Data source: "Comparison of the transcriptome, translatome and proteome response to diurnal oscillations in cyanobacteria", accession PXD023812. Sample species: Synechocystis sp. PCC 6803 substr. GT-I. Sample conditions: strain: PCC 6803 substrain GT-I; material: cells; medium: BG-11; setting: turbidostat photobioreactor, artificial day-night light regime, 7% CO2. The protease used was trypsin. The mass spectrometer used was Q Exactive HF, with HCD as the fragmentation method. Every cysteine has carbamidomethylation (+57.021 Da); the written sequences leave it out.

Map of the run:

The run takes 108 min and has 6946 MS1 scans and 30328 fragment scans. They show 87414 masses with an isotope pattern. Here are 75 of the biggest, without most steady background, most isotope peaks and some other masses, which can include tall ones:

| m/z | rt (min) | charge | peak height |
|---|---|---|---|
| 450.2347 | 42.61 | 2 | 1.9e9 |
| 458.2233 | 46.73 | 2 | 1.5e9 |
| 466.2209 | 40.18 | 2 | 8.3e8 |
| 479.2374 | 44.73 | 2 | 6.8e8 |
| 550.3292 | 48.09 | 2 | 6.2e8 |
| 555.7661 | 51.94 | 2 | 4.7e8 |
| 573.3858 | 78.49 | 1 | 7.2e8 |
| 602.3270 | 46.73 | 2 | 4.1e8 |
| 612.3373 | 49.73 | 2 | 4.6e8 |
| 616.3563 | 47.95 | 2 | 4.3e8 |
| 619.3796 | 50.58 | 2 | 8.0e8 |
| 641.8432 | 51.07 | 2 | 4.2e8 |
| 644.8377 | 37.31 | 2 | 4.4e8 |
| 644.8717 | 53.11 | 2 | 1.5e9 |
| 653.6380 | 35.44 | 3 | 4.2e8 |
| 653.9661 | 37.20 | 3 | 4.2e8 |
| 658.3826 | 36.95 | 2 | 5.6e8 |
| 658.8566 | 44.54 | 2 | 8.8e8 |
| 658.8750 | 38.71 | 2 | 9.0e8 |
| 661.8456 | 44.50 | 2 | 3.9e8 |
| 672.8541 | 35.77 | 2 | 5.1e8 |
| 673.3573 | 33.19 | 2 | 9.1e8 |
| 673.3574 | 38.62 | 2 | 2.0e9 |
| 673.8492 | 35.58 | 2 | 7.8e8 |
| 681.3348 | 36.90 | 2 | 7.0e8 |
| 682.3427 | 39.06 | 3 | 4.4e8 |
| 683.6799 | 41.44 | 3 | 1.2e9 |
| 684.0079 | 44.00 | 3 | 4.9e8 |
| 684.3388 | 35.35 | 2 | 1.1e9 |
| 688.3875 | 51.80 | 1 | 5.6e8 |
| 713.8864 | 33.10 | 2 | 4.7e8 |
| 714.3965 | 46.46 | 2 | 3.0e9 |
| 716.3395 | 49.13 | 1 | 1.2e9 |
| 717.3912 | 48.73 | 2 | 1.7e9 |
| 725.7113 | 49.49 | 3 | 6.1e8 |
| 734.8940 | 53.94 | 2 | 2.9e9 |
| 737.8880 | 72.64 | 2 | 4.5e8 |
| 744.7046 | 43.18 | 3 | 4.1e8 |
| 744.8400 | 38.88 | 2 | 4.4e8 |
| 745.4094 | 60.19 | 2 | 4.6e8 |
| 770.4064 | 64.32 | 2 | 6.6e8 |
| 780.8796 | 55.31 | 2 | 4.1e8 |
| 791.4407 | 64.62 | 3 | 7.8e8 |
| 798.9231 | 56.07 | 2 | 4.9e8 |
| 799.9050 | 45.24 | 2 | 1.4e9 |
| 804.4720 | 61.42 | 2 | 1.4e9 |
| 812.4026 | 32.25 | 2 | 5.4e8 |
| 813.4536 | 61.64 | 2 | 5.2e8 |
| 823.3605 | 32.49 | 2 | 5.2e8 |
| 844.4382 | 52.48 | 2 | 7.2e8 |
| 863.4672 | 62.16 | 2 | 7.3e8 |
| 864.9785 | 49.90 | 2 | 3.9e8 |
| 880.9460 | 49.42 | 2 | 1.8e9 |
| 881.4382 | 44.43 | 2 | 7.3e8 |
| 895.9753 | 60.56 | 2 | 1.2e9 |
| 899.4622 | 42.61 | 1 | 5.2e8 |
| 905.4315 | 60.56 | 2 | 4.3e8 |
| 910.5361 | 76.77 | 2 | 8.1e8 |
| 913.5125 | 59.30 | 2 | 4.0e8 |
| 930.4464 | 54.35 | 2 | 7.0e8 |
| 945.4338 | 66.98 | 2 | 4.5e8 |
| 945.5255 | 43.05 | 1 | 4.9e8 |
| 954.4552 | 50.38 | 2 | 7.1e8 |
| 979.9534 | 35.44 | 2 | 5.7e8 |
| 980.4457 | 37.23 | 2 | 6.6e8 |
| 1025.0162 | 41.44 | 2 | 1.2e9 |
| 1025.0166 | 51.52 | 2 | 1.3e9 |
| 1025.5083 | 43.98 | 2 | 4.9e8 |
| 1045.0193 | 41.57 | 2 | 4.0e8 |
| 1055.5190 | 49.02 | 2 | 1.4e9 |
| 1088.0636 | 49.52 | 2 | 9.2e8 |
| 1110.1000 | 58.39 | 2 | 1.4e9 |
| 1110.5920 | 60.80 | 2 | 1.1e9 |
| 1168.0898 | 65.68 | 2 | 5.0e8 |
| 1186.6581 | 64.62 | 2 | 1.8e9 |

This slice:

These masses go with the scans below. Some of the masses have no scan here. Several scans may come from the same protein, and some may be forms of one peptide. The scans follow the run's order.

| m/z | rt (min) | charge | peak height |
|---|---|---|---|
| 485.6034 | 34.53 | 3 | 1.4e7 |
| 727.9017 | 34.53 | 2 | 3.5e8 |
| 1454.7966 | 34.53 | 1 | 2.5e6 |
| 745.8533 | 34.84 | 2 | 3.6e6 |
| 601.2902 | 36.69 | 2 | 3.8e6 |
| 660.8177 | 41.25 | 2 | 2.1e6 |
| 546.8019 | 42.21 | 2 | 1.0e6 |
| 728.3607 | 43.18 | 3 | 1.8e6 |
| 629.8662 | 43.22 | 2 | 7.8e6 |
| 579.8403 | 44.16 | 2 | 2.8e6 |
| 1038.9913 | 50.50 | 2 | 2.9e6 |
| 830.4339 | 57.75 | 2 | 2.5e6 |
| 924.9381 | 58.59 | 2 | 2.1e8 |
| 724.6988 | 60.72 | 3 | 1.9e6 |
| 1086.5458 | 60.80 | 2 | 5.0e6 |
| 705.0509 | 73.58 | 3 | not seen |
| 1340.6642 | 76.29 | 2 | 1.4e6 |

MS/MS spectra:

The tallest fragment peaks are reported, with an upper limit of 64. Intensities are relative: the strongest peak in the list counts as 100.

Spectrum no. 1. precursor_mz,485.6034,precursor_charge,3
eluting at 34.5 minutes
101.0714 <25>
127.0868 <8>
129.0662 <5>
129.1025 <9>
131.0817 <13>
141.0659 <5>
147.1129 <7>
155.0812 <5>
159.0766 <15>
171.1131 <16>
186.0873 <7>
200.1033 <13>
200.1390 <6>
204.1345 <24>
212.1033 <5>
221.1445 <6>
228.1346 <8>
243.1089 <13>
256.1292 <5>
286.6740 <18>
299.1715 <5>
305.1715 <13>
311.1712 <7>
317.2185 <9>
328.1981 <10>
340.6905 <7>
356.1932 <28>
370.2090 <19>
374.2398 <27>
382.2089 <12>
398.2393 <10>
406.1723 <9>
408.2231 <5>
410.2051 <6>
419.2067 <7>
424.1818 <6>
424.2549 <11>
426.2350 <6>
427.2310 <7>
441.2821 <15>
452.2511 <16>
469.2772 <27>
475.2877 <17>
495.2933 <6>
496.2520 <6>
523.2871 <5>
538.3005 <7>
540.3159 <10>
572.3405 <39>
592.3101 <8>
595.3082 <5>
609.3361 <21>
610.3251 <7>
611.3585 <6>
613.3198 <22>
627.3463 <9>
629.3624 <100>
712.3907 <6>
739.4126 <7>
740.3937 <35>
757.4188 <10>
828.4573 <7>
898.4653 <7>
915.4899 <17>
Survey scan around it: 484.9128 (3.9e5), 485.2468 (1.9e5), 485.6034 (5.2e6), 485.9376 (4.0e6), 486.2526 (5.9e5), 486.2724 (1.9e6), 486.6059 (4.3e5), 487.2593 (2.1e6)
Peptide: LGANIASAQGPTGLGK 99%
Assigned peaks:
101.0714	Imm-Q
127.0868	int. GP-CO
129.0662	int. GA
129.1025	y(1)-H2O
131.0817	int. AS-CO
141.0659	int. AS-H2O
147.1129	y(1)
155.0812	int. GP
159.0766	int. AS
171.1131	b(2)
186.0873	int. AN
200.1033	int. AQ
200.1390	int. NI-CO
204.1345	y(2)
228.1346	int. NI
243.1089	int. GAN
256.1292	int. GPT
286.6740	y(6)++
299.1715	int. ANI
317.2185	y(3)
328.1981	a(4)
356.1932	b(4)
370.2090	y(8)-H2O++
374.2398	y(4)
426.2350	int. PTGLG
441.2821	a(5)
452.2511	b(5)-NH3
469.2772	b(5)
475.2877	y(5)
523.2871	b(6)-NH3
540.3159	b(6)
572.3405	y(6)
609.3361	b(7)-H2O
610.3251	b(7)-NH3
627.3463	b(7)
629.3624	y(7)
739.4126	y(8)-H2O
740.3937	y(8)-NH3
757.4188	y(8)
828.4573	y(9)
898.4653	y(10)-NH3
915.4899	y(10)

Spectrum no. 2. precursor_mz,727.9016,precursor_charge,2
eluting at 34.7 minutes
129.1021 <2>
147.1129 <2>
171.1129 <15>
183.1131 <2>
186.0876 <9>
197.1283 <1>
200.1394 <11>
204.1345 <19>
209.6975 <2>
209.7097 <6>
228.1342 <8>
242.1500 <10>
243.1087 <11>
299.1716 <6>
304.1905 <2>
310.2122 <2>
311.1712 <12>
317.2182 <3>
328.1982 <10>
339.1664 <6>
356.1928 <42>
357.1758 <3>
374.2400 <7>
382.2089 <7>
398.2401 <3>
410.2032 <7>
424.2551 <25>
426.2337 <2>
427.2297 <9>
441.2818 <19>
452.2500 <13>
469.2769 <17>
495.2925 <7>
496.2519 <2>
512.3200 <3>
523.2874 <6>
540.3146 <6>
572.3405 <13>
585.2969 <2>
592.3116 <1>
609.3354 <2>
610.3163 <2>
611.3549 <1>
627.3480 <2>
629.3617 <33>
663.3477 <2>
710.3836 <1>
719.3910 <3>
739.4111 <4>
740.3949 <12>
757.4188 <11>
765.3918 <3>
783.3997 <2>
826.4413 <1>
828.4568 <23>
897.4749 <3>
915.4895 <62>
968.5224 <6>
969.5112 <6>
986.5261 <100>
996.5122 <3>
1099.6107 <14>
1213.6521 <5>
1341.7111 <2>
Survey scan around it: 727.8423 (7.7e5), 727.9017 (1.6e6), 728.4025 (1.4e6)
Same neutral mass as scan 1, in a different charge state and at about the same time. Recurring here: that scan's y(2), y(3), y(4), y(6), y(7), y(8), y(9) and y(10).
Peptide: LGANIASAQGPTGLGK 99%
Assigned peaks:
129.1021	y(1)-H2O
147.1129	y(1)
171.1129	b(2)
186.0876	int. AN
200.1394	int. NI-CO
204.1345	y(2)
228.1342	int. NI
242.1500	b(3)
243.1087	int. GAN
299.1716	int. ANI
317.2182	y(3)
328.1982	a(4)
339.1664	b(4)-NH3
356.1928	b(4)
374.2400	y(4)
426.2337	int. PTGLG
441.2818	a(5)
452.2500	b(5)-NH3
469.2769	b(5)
512.3200	a(6)
523.2874	b(6)-NH3
540.3146	b(6)
572.3405	y(6)
609.3354	b(7)-H2O
610.3163	b(7)-NH3
611.3549	y(7)-H2O
627.3480	b(7)
629.3617	y(7)
719.3910	precursor-NH3++
739.4111	y(8)-H2O
740.3949	y(8)-NH3
757.4188	y(8)
826.4413	b(9)
828.4568	y(9)
897.4749	y(10)-H2O
915.4895	y(10)
968.5224	y(11)-H2O
986.5261	y(11)
1099.6107	y(12)
1213.6521	y(13)
1341.7111	y(15)

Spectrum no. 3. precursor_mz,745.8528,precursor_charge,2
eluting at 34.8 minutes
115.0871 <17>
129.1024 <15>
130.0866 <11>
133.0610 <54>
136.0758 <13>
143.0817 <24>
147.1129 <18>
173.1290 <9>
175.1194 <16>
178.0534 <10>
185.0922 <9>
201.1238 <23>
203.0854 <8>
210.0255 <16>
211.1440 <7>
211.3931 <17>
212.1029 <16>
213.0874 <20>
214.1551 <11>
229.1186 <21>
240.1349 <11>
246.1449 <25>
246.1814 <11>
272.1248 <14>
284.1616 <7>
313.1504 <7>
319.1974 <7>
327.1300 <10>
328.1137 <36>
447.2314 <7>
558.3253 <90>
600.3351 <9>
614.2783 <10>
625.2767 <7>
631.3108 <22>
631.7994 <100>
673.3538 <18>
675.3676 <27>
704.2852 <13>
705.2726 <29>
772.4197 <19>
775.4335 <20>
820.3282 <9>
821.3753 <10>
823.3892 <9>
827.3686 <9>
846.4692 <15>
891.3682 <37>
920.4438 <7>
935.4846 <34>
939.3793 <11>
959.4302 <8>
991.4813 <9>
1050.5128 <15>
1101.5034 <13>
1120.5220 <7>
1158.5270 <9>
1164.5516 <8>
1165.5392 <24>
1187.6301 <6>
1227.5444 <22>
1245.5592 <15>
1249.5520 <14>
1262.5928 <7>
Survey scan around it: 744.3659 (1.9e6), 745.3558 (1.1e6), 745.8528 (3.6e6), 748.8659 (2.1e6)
Peptide: AAEYM[Oxidation]THAPLGSLN 99%
Assigned peaks:
115.0871	a(2)
133.0610	y(1)
136.0758	Imm-Y
143.0817	b(2)
229.1186	y(2)-NH3
246.1449	y(2)
272.1248	b(3)
600.3351	y(6)
614.2783	b(12)-H2O++
820.3282	b(7)
827.3686	b(8)-CH4SO
891.3682	b(8)
1101.5034	b(10)
1158.5270	b(11)
1227.5444	b(12)-H2O
1245.5592	b(12)

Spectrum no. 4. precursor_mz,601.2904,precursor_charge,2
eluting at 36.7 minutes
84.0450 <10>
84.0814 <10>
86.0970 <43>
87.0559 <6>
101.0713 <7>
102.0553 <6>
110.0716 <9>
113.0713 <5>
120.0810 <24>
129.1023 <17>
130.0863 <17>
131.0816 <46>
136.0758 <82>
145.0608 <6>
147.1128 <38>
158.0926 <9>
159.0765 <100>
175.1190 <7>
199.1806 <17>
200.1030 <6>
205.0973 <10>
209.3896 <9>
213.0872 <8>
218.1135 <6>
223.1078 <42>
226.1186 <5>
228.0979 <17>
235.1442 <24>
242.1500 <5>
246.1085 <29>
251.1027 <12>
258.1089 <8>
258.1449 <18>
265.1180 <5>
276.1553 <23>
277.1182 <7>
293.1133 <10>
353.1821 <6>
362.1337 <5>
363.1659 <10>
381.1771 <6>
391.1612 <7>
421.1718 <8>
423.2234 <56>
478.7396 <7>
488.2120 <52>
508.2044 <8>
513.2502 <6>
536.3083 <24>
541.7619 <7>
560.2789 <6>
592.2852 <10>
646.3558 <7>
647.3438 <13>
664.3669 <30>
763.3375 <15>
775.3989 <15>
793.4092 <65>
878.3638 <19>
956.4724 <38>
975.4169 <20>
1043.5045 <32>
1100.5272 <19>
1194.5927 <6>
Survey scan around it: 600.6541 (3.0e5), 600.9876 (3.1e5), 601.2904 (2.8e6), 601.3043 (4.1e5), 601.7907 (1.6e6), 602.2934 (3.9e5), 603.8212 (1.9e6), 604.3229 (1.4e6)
Peptide: TGSYEQIFEK 99%
Assigned peaks:
84.0450	Imm-E-H2O
84.0814	Imm-K-NH3
86.0970	Imm-L/I
101.0713	Imm-Q
102.0553	Imm-E
120.0810	Imm-F
129.1023	y(1)-H2O
130.0863	y(1)-NH3
131.0816	a(2)
136.0758	Imm-Y
145.0608	int. GS
147.1128	y(1)
159.0765	b(2)
218.1135	a(3)
223.1078	int. SY-CO
228.0979	b(3)-H2O
242.1500	int. QI
246.1085	b(3)
251.1027	int. SY
258.1089	int. EQ
258.1449	y(2)-H2O
265.1180	int. YE-CO
276.1553	y(2)
277.1182	int. FE
293.1133	int. YE
391.1612	b(4)-H2O
421.1718	int. YEQ
423.2234	y(3)
478.7396	y(7)++
508.2044	int. SYEQ
513.2502	y(8)-H2O++
536.3083	y(4)
541.7619	y(9)-H2O++
592.2852	precursor-H2O++
646.3558	y(5)-H2O
647.3438	y(5)-NH3
664.3669	y(5)
775.3989	y(6)-H2O
793.4092	y(6)
956.4724	y(7)
1043.5045	y(8)
1100.5272	y(9)

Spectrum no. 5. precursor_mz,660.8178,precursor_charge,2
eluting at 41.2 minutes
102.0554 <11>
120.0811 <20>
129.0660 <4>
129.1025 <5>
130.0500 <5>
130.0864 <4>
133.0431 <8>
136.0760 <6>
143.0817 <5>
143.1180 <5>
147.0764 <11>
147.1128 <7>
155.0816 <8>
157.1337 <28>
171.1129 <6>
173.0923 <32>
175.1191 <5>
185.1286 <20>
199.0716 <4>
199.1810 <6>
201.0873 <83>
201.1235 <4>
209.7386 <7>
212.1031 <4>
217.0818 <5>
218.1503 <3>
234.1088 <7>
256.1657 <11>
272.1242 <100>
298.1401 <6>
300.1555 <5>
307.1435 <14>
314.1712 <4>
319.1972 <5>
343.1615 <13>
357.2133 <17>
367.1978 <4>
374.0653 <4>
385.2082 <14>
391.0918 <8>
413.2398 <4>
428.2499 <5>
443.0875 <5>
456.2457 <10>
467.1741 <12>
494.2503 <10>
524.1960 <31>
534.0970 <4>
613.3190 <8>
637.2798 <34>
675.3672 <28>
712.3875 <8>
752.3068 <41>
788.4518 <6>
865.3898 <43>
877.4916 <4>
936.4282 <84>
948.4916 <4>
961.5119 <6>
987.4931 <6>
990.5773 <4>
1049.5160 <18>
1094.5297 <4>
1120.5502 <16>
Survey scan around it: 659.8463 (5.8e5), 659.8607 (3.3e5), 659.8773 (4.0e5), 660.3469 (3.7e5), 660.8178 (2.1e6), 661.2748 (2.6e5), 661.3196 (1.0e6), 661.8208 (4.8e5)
Peptide: AEAIALDLGCCK 99%
Assigned peaks:
102.0554	Imm-E
129.1025	y(1)-H2O
130.0864	y(1)-NH3
133.0431	Imm-C(cam)
143.1180	int. LG-CO
147.1128	y(1)
157.1337	int. AI-CO
171.1129	int. LG
173.0923	a(2)
185.1286	int. AI
201.0873	b(2)
256.1657	int. AIA
272.1242	b(3)
300.1555	int. ALD
307.1435	y(2)
314.1712	int. EAI
357.2133	a(4)
367.1978	b(4)-H2O
385.2082	b(4)
413.2398	int. IALD
428.2499	a(5)
456.2457	b(5)
467.1741	y(3)
524.1960	y(4)
637.2798	y(5)
752.3068	y(6)
865.3898	y(7)
936.4282	y(8)
1049.5160	y(9)
1120.5502	y(10)

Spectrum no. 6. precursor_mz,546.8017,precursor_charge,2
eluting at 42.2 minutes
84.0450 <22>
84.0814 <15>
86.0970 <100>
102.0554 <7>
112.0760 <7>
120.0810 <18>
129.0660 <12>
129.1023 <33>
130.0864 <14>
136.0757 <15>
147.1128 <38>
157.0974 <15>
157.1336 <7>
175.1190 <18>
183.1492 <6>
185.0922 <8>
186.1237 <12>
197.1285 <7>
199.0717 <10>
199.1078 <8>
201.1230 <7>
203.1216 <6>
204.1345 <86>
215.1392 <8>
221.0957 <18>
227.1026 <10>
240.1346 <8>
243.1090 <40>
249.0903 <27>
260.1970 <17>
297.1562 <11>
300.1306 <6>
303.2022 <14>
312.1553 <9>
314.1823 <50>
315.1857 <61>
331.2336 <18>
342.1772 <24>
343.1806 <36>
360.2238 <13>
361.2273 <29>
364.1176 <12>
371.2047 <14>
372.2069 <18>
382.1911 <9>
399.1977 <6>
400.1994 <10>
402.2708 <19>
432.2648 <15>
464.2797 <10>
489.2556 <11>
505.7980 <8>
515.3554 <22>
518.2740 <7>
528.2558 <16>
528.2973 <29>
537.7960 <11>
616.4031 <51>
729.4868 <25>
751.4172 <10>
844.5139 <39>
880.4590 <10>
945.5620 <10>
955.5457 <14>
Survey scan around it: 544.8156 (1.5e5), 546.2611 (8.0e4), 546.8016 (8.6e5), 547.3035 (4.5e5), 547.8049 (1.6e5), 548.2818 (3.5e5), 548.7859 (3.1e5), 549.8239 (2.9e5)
Peptide: M[Oxidation]TDLTLAALK 99%
Assigned peaks:
84.0814	Imm-K-NH3
86.0970	Imm-L/I
129.1023	y(1)-H2O
130.0864	y(1)-NH3
147.1128	y(1)
185.0922	b(2)-CH4SO
221.0957	a(2)
249.0903	b(2)
260.1970	y(2)
331.2336	y(3)
364.1176	b(3)
402.2708	y(4)
464.2797	y(9)-H2O++
515.3554	y(5)
537.7960	precursor-H2O++
616.4031	y(6)
729.4868	y(7)
844.5139	y(8)
945.5620	y(9)

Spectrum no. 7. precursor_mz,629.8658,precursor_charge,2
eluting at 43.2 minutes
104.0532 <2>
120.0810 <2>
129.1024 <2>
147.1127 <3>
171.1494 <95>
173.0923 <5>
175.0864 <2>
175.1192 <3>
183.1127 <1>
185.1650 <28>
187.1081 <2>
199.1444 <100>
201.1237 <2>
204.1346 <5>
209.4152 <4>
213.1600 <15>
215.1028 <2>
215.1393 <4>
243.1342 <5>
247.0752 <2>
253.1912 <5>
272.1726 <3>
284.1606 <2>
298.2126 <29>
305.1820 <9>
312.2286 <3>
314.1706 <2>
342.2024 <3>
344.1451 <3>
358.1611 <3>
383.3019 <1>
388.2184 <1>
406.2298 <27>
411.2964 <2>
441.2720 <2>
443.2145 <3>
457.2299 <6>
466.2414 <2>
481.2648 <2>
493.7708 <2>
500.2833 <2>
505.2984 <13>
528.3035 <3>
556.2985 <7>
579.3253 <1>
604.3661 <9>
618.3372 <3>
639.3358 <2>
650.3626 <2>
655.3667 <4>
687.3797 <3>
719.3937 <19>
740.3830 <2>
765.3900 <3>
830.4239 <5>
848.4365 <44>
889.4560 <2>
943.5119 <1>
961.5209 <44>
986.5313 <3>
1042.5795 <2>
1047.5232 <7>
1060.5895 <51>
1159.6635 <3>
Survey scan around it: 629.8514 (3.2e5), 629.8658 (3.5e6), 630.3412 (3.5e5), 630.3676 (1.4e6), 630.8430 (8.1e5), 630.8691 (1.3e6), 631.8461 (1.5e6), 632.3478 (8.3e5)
Peptide: VVVLEDVVTTGK 99%
Assigned peaks:
129.1024	y(1)-H2O
147.1127	y(1)
171.1494	a(2)
183.1127	int. VT-H2O
185.1650	int. VL-CO
187.1081	y(2)-NH3
199.1444	b(2)
201.1237	int. VT
204.1346	y(2)
213.1600	int. VL
215.1028	int. DV
215.1393	int. LE-CO
243.1342	int. LE
298.2126	b(3)
305.1820	y(3)
312.2286	int. VVL
314.1706	int. DVV
342.2024	int. VLE
344.1451	int. EDV
358.1611	int. LED
383.3019	a(4)
388.2184	y(4)-H2O
406.2298	y(4)
411.2964	b(4)
441.2720	int. VVLE
443.2145	int. EDVV
457.2299	int. VLED
481.2648	y(9)++
505.2984	y(5)
604.3661	y(6)
655.3667	b(6)
719.3937	y(7)
830.4239	y(8)-H2O
848.4365	y(8)
943.5119	y(9)-H2O
961.5209	y(9)
1042.5795	y(10)-H2O
1060.5895	y(10)
1159.6635	y(11)
Likely interfering peptide: MDTFDAIYQR, charge 2, m/z 630.29; its peaks: y(1) 175.1192, b(2) 247.0752, y(3) 466.2414, y(4) 579.3253, y(5) 650.3626, y(6) 765.3900

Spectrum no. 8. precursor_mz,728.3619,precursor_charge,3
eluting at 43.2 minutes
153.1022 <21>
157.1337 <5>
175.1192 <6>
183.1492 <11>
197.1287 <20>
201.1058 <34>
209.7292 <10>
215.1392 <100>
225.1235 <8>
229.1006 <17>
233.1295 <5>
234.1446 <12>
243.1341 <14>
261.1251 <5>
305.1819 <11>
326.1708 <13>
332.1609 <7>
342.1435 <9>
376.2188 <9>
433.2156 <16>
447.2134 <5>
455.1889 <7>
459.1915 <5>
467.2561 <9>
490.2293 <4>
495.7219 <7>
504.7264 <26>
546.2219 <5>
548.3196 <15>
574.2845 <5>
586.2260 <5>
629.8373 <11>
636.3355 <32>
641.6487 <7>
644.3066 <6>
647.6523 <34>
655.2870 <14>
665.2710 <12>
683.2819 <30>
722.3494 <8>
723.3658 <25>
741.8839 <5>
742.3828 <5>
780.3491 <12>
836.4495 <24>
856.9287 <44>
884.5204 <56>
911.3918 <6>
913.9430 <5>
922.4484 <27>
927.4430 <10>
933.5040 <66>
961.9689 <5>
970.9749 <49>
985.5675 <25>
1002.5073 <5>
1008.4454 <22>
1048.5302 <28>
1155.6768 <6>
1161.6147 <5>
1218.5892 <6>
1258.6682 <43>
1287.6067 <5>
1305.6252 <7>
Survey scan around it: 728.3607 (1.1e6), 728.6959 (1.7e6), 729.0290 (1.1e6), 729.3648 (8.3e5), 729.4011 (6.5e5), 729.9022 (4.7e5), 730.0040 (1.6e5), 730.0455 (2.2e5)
Peptide: EIPMTESHPIDPLSPYAASK 99%
Assigned peaks:
201.1058	int. PM-CO
215.1392	a(2)
225.1235	b(2)-H2O
229.1006	int. PM
233.1295	int. PY-CO
234.1446	y(2)
243.1341	b(2)
261.1251	int. PY
305.1819	y(3)
326.1708	int. PID
332.1609	int. PYA
376.2188	y(4)
455.1889	int. TESH
459.1915	int. PMTE
467.2561	y(9)++
490.2293	int. PYAAS
546.2219	int. PMTES
629.8373	y(12)++
636.3355	y(6)
647.6523	y(18)+++
683.2819	int. PMTESH
723.3658	y(7)
741.8839	y(14)++
742.3828	y(14)++ isotope
836.4495	y(8)
856.9287	y(16)++
913.9430	y(17)-NH3++
922.4484	y(17)++
933.5040	y(9)
961.9689	y(18)-H2O++
970.9749	y(18)++
1048.5302	y(10)
1161.6147	y(11)
1258.6682	y(12)

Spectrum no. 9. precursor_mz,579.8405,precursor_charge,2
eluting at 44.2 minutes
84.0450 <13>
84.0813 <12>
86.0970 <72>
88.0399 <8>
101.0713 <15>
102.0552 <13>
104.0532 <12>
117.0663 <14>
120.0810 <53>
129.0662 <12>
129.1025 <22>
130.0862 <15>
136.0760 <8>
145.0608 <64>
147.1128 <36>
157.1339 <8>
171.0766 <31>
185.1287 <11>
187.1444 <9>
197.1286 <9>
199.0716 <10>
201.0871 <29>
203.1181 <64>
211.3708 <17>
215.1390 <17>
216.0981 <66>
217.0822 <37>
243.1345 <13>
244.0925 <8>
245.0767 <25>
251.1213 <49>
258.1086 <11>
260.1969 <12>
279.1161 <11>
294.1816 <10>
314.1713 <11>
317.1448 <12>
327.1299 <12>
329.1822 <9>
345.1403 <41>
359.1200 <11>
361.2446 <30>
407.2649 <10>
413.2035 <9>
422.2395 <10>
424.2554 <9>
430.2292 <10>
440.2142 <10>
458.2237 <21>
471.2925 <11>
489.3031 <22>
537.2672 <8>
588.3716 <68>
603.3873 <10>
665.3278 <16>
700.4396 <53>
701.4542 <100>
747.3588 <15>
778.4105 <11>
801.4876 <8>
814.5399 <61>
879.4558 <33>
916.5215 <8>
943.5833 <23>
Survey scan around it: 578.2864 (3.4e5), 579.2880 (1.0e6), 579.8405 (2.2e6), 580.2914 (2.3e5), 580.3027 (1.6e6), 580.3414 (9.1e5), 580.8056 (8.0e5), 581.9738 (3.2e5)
Peptide: SGAELLVQTLK 99%
Assigned peaks:
84.0450	Imm-E-H2O
84.0813	Imm-K-NH3
86.0970	Imm-L/I
101.0713	Imm-Q
102.0552	Imm-E
117.0663	a(2)
129.0662	int. GA
129.1025	y(1)-H2O
130.0862	y(1)-NH3
145.0608	b(2)
147.1128	y(1)
187.1444	int. TL-CO
197.1286	int. TL-H2O
201.0871	int. AE
215.1390	int. TL
216.0981	b(3)
243.1345	int. EL
258.1086	int. GAE
260.1969	y(2)
314.1713	int. AEL
317.1448	a(4)
327.1299	b(4)-H2O
329.1822	int. VQT
345.1403	b(4)
361.2446	y(3)
430.2292	a(5)
440.2142	b(5)-H2O
458.2237	b(5)
471.2925	y(4)-H2O
489.3031	y(4)
588.3716	y(5)
701.4542	y(6)
814.5399	y(7)
943.5833	y(8)
Likely interfering peptide: FMTIQDFQK, charge 2, m/z 579.29; its peaks: b(2) 279.1161, y(3) 422.2395, y(4) 537.2672, y(5) 665.3278, y(6) 778.4105, y(7) 879.4558

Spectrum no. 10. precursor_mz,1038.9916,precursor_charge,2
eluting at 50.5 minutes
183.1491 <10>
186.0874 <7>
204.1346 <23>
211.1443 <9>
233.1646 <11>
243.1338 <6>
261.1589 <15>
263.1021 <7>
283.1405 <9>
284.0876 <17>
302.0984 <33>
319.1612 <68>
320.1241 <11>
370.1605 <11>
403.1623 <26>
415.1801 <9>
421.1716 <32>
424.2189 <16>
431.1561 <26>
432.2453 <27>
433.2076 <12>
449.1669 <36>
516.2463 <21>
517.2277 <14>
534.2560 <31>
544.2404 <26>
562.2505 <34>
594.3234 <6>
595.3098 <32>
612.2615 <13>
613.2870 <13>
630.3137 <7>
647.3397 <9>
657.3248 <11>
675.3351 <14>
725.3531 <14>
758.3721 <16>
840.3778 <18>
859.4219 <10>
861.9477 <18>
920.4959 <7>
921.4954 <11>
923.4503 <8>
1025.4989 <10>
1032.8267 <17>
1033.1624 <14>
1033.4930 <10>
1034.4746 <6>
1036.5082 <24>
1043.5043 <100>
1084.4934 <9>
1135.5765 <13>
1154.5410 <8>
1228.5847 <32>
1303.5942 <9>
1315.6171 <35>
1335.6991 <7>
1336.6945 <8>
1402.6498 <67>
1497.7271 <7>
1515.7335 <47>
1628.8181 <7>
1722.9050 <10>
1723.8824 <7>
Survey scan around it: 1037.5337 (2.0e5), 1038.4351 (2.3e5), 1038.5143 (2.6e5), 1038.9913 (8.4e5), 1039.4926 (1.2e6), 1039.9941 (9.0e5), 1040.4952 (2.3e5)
Peptide: EGDFILSSGQPSTYYIN[Deamidated]GK 99%
Assigned peaks:
186.0874	int. GQ
204.1346	y(2)
233.1646	int. FI-CO
261.1589	int. FI
263.1021	int. DF
283.1405	int. GQP
284.0876	b(3)-H2O
302.0984	b(3)
319.1612	y(3)
320.1241	int. GDF
421.1716	a(4)
431.1561	b(4)-H2O
432.2453	y(4)
433.2076	int. GDFI
449.1669	b(4)
534.2560	a(5)
544.2404	b(5)-H2O
562.2505	b(5)
595.3098	y(5)
647.3397	a(6)
657.3248	b(6)-H2O
675.3351	b(6)
725.3531	int. PSTYYI
758.3721	y(6)
859.4219	y(7)
1025.4989	y(9)-H2O
1034.4746	b(10)
1043.5043	y(9)
1154.5410	y(10)-NH3
1228.5847	y(11)
1315.6171	y(12)
1402.6498	y(13)
1497.7271	y(14)-H2O
1515.7335	y(14)
1628.8181	y(15)

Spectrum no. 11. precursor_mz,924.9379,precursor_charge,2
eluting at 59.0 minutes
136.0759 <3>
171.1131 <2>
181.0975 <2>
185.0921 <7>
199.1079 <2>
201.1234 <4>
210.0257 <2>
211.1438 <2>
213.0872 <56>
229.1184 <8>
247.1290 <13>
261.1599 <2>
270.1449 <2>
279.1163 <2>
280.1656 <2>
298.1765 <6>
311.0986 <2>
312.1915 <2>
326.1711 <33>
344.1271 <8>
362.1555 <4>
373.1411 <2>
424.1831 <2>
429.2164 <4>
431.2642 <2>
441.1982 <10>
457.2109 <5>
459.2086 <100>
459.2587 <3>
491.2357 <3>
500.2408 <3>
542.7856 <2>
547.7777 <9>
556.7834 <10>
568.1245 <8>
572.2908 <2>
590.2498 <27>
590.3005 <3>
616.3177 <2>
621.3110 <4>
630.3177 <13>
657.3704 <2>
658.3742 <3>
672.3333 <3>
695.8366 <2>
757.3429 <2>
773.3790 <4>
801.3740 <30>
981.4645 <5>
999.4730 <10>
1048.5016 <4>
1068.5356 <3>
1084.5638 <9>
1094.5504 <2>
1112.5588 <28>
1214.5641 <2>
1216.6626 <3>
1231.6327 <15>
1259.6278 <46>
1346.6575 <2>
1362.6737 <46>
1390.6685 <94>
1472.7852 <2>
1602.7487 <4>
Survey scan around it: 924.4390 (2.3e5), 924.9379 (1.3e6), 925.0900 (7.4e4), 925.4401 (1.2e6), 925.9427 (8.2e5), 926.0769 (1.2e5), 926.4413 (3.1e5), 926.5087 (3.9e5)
Peptide: GIDRETEPTLFMPDLD 99%
Assigned peaks:
171.1131	b(2)
181.0975	int. PT-H2O
185.0921	int. PD-CO
199.1079	int. PT
213.0872	int. PD
229.1184	y(2)-H2O
247.1290	y(2)
261.1599	int. LF
279.1163	int. FM
312.1915	int. PTL
326.1711	int. PDL
344.1271	int. MPD
362.1555	y(3)
441.1982	y(4)-H2O
457.2109	int. MPDL
459.2086	y(4)
459.2587	int. PTLF
491.2357	b(9)-H2O++
500.2408	b(9)++
547.7777	b(10)-H2O++
556.7834	b(10)++
590.2498	y(5)
590.3005	int. PTLFM
621.3110	b(11)-H2O++
630.3177	b(11)++
672.3333	b(6)
695.8366	b(12)++
773.3790	a(7)
801.3740	b(7)
981.4645	b(9)-H2O
999.4730	b(9)
1048.5016	y(9)
1084.5638	a(10)
1094.5504	b(10)-H2O
1112.5588	b(10)
1231.6327	a(11)
1259.6278	b(11)
1362.6737	a(12)
1390.6685	b(12)
1602.7487	b(14)

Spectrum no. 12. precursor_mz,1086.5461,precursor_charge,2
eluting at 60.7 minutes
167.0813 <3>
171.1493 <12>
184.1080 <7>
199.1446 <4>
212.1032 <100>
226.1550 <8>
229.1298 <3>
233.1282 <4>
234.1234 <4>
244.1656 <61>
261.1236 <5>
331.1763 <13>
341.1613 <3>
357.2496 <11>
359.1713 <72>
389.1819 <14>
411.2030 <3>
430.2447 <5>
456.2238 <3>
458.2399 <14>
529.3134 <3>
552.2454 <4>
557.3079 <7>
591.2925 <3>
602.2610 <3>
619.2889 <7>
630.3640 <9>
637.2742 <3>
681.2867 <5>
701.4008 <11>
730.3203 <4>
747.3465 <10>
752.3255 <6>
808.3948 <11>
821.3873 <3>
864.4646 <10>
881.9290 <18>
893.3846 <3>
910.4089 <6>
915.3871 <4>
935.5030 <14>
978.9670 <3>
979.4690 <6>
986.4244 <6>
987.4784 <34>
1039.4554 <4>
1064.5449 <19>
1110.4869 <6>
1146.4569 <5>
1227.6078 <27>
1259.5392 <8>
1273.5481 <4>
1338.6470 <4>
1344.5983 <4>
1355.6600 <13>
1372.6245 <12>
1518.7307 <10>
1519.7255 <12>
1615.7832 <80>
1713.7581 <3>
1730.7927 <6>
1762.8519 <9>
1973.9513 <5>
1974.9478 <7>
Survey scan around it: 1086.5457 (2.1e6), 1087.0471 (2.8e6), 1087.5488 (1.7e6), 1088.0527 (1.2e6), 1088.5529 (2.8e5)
Peptide: VVPNFPYQYEAYACLLPK 99%
Assigned peaks:
171.1493	a(2)
184.1080	int. PN-CO
199.1446	b(2)
212.1032	int. PN
226.1550	y(2)-H2O
233.1282	int. PY-CO
244.1656	y(2)
261.1236	int. PY
357.2496	y(3)
359.1713	int. PNF
389.1819	int. PYQ
456.2238	int. PNFP
458.2399	int. VPNF
529.3134	a(5)
552.2454	int. PYQY
557.3079	b(5)
619.2889	int. PNFPY
630.3640	y(5)
681.2867	int. PYQYE
701.4008	y(6)
747.3465	int. PNFPYQ
752.3255	int. PYQYEA
808.3948	y(13)++
864.4646	y(7)
881.9290	y(14)++
935.5030	y(8)
978.9670	y(16)-NH3++
979.4690	y(16)-NH3++ isotope
987.4784	y(16)++
1064.5449	y(9)
1227.6078	y(10)
1338.6470	y(11)-NH3
1355.6600	y(11)
1518.7307	y(12)
1519.7255	y(12) isotope
1615.7832	y(13)
1762.8519	y(14)
1973.9513	y(16)
1974.9478	y(16) isotope

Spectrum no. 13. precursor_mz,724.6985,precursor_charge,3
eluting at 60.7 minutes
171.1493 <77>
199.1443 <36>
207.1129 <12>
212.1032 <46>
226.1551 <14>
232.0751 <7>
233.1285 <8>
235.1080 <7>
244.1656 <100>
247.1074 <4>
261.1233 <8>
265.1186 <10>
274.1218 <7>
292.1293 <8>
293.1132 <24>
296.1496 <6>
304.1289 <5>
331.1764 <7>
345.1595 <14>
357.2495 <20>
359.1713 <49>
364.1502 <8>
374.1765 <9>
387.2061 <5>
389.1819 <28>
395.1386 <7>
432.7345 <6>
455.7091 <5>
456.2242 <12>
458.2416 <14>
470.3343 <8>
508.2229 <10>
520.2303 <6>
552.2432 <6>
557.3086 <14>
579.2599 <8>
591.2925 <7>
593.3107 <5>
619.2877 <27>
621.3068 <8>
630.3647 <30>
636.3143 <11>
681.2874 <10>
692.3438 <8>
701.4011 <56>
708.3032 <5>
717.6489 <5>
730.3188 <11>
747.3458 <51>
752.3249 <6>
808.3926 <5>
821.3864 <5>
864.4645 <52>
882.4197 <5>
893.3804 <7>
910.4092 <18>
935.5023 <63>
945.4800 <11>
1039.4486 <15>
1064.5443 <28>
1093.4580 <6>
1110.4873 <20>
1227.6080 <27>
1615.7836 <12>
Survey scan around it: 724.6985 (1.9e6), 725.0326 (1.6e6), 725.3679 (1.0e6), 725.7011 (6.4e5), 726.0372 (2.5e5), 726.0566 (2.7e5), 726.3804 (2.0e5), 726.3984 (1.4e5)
Same neutral mass as scan 12, in a different charge state and at about the same time. Recurring here: that scan's y(5), y(6), y(7), y(8), y(9), y(10), y(13) and y(13)++.
Peptide: VVPNFPYQYEAYACLLPK 99%
Assigned peaks:
171.1493	a(2)
199.1443	b(2)
207.1129	int. AY-CO
212.1032	int. PN
226.1551	y(2)-H2O
232.0751	int. AC
233.1285	int. PY-CO
235.1080	int. AY
244.1656	y(2)
261.1233	int. PY
265.1186	int. YE-CO
274.1218	int. CL
292.1293	int. YQ
293.1132	int. YE
345.1595	int. ACL
357.2495	y(3)
359.1713	int. PNF
364.1502	int. YEA
387.2061	int. CLL
389.1819	int. PYQ
395.1386	int. YAC
432.7345	y(7)++
456.2242	int. PNFP
458.2416	int. VPNF
470.3343	y(4)
508.2229	int. YACL
552.2432	int. PYQY
557.3086	b(5)
619.2877	int. PNFPY
630.3647	y(5)
681.2874	int. PYQYE
701.4011	y(6)
747.3458	int. PNFPYQ
752.3249	int. PYQYEA
808.3926	y(13)++
864.4645	y(7)
935.5023	y(8)
945.4800	b(8)
1064.5443	y(9)
1227.6080	y(10)
1615.7836	y(13)

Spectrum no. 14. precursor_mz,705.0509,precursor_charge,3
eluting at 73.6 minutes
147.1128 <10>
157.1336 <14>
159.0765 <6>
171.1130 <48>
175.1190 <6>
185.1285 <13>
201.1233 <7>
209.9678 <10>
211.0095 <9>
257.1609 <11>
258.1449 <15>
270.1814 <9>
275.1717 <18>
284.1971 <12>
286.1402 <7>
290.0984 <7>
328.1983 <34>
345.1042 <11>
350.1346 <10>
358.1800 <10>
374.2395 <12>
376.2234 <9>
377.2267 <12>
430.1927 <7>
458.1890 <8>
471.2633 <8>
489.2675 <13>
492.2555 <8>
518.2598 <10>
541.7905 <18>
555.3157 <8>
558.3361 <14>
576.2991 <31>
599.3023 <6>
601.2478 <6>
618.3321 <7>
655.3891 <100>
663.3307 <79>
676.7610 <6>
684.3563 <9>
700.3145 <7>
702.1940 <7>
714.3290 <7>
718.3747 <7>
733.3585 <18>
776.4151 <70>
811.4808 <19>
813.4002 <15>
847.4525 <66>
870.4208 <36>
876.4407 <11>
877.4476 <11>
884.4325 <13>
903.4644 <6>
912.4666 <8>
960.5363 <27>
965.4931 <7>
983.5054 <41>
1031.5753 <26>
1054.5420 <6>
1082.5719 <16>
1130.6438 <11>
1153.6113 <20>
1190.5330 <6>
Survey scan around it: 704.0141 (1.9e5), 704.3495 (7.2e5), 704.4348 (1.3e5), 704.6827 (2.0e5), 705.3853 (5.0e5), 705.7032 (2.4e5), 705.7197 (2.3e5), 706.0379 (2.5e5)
Peptide: AVVDGLEADIVALALSSDVQK 99%
Assigned peaks:
147.1128	y(1)
157.1336	int. AL-CO
171.1130	b(2)
185.1285	int. AL
201.1233	int. LS
257.1609	y(2)-H2O
258.1449	y(2)-NH3
270.1814	b(3)
275.1717	y(2)
284.1971	int. IVA
286.1402	int. DGL
290.0984	int. SSD
374.2395	y(3)
430.1927	int. SDVQ
489.2675	y(4)
555.3157	b(6)
576.2991	y(5)
663.3307	y(6)
684.3563	b(7)
776.4151	y(7)
847.4525	y(8)
870.4208	b(9)
960.5363	y(9)
965.4931	b(10)-H2O
983.5054	b(10)
1031.5753	y(10)
1082.5719	b(11)
1130.6438	y(11)
1153.6113	b(12)

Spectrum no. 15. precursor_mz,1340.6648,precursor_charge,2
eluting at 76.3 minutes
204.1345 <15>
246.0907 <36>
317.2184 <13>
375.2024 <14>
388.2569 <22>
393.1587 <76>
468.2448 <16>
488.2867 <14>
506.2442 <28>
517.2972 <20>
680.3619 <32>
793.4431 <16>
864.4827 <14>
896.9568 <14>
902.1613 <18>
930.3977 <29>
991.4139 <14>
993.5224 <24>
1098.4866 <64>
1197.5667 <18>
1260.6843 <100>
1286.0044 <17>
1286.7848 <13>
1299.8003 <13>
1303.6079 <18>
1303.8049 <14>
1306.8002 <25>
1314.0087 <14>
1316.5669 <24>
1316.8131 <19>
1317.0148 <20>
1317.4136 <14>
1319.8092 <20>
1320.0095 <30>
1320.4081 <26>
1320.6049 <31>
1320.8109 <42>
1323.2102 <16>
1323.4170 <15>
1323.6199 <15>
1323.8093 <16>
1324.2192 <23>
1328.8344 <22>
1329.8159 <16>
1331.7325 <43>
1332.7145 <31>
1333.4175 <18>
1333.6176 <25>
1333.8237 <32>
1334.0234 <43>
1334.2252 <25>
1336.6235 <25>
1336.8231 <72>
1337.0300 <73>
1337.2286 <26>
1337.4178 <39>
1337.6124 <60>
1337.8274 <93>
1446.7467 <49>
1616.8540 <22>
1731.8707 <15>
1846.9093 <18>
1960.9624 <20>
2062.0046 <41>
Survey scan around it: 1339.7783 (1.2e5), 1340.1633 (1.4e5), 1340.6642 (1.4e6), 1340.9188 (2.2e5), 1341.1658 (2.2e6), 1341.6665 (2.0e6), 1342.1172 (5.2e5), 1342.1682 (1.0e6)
Peptide: MNFLLTNDDGIDAPGIEALYEALGK 99%
Assigned peaks:
204.1345	y(2)
246.0907	b(2)
317.2184	y(3)
375.2024	int. NFL
388.2569	y(4)
393.1587	b(3)
468.2448	int. PGIEA
488.2867	int. NFLL
506.2442	b(4)
517.2972	y(5)
680.3619	y(6)
793.4431	y(7)
864.4827	y(8)
993.5224	y(9)
1260.6843	y(12)
1331.7325	y(13)
1446.7467	y(14)
1616.8540	y(16)
1731.8707	y(17)
1846.9093	y(18)
1960.9624	y(19)
2062.0046	y(20)

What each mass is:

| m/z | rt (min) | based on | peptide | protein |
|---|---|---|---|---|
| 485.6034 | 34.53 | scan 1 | LGANIASAQGPTGLGK | psbC |
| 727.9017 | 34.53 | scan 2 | LGANIASAQGPTGLGK | psbC |
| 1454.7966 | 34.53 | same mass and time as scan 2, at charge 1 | LGANIASAQGPTGLGK | psbC |
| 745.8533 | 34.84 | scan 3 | AAEYM[Oxidation]THAPLGSLN | psbC |
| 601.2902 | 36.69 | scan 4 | TGSYEQIFEK | sll1118 |
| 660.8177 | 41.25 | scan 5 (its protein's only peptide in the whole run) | AEAIALDLGCCK | Slr1340 protein (P74076) (rests on one peptide) |
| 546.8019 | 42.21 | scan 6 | M[Oxidation]TDLTLAALK | pyrE |
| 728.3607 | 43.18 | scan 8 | EIPMTESHPIDPLSPYAASK | galE |
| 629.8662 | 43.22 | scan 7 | VVVLEDVVTTGK | pyrE |
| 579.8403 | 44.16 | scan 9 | SGAELLVQTLK | fmt |
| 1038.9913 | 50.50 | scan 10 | EGDFILSSGQPSTYYIN[Deamidated]GK | pyrE |
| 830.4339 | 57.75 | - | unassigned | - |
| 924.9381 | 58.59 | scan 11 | GIDRETEPTLFMPDLD | psbC |
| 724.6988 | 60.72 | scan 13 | VVPNFPYQYEAYACLLPK | Sll0224 protein (P72707) |
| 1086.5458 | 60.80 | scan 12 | VVPNFPYQYEAYACLLPK | Sll0224 protein (P72707) |
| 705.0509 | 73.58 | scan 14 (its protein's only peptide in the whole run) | AVVDGLEADIVALALSSDVQK | sbpA (rests on one peptide) |
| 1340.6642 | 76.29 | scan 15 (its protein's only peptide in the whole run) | MNFLLTNDDGIDAPGIEALYEALGK | sll1459 (rests on one peptide) |

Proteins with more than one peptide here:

- Scans 1, 2, 3 and 11: 3 peptides of Photosystem II CP43 reaction center protein (psbC, P09193). These scans cover residues 311-326, 379-392 and 445-460 of its 460 residues.
- Scans 6, 7 and 10: 3 peptides of Orotate phosphoribosyltransferase (pyrE, Q55574). These scans cover residues 1-10, 32-50 and 131-142 of its 198 residues.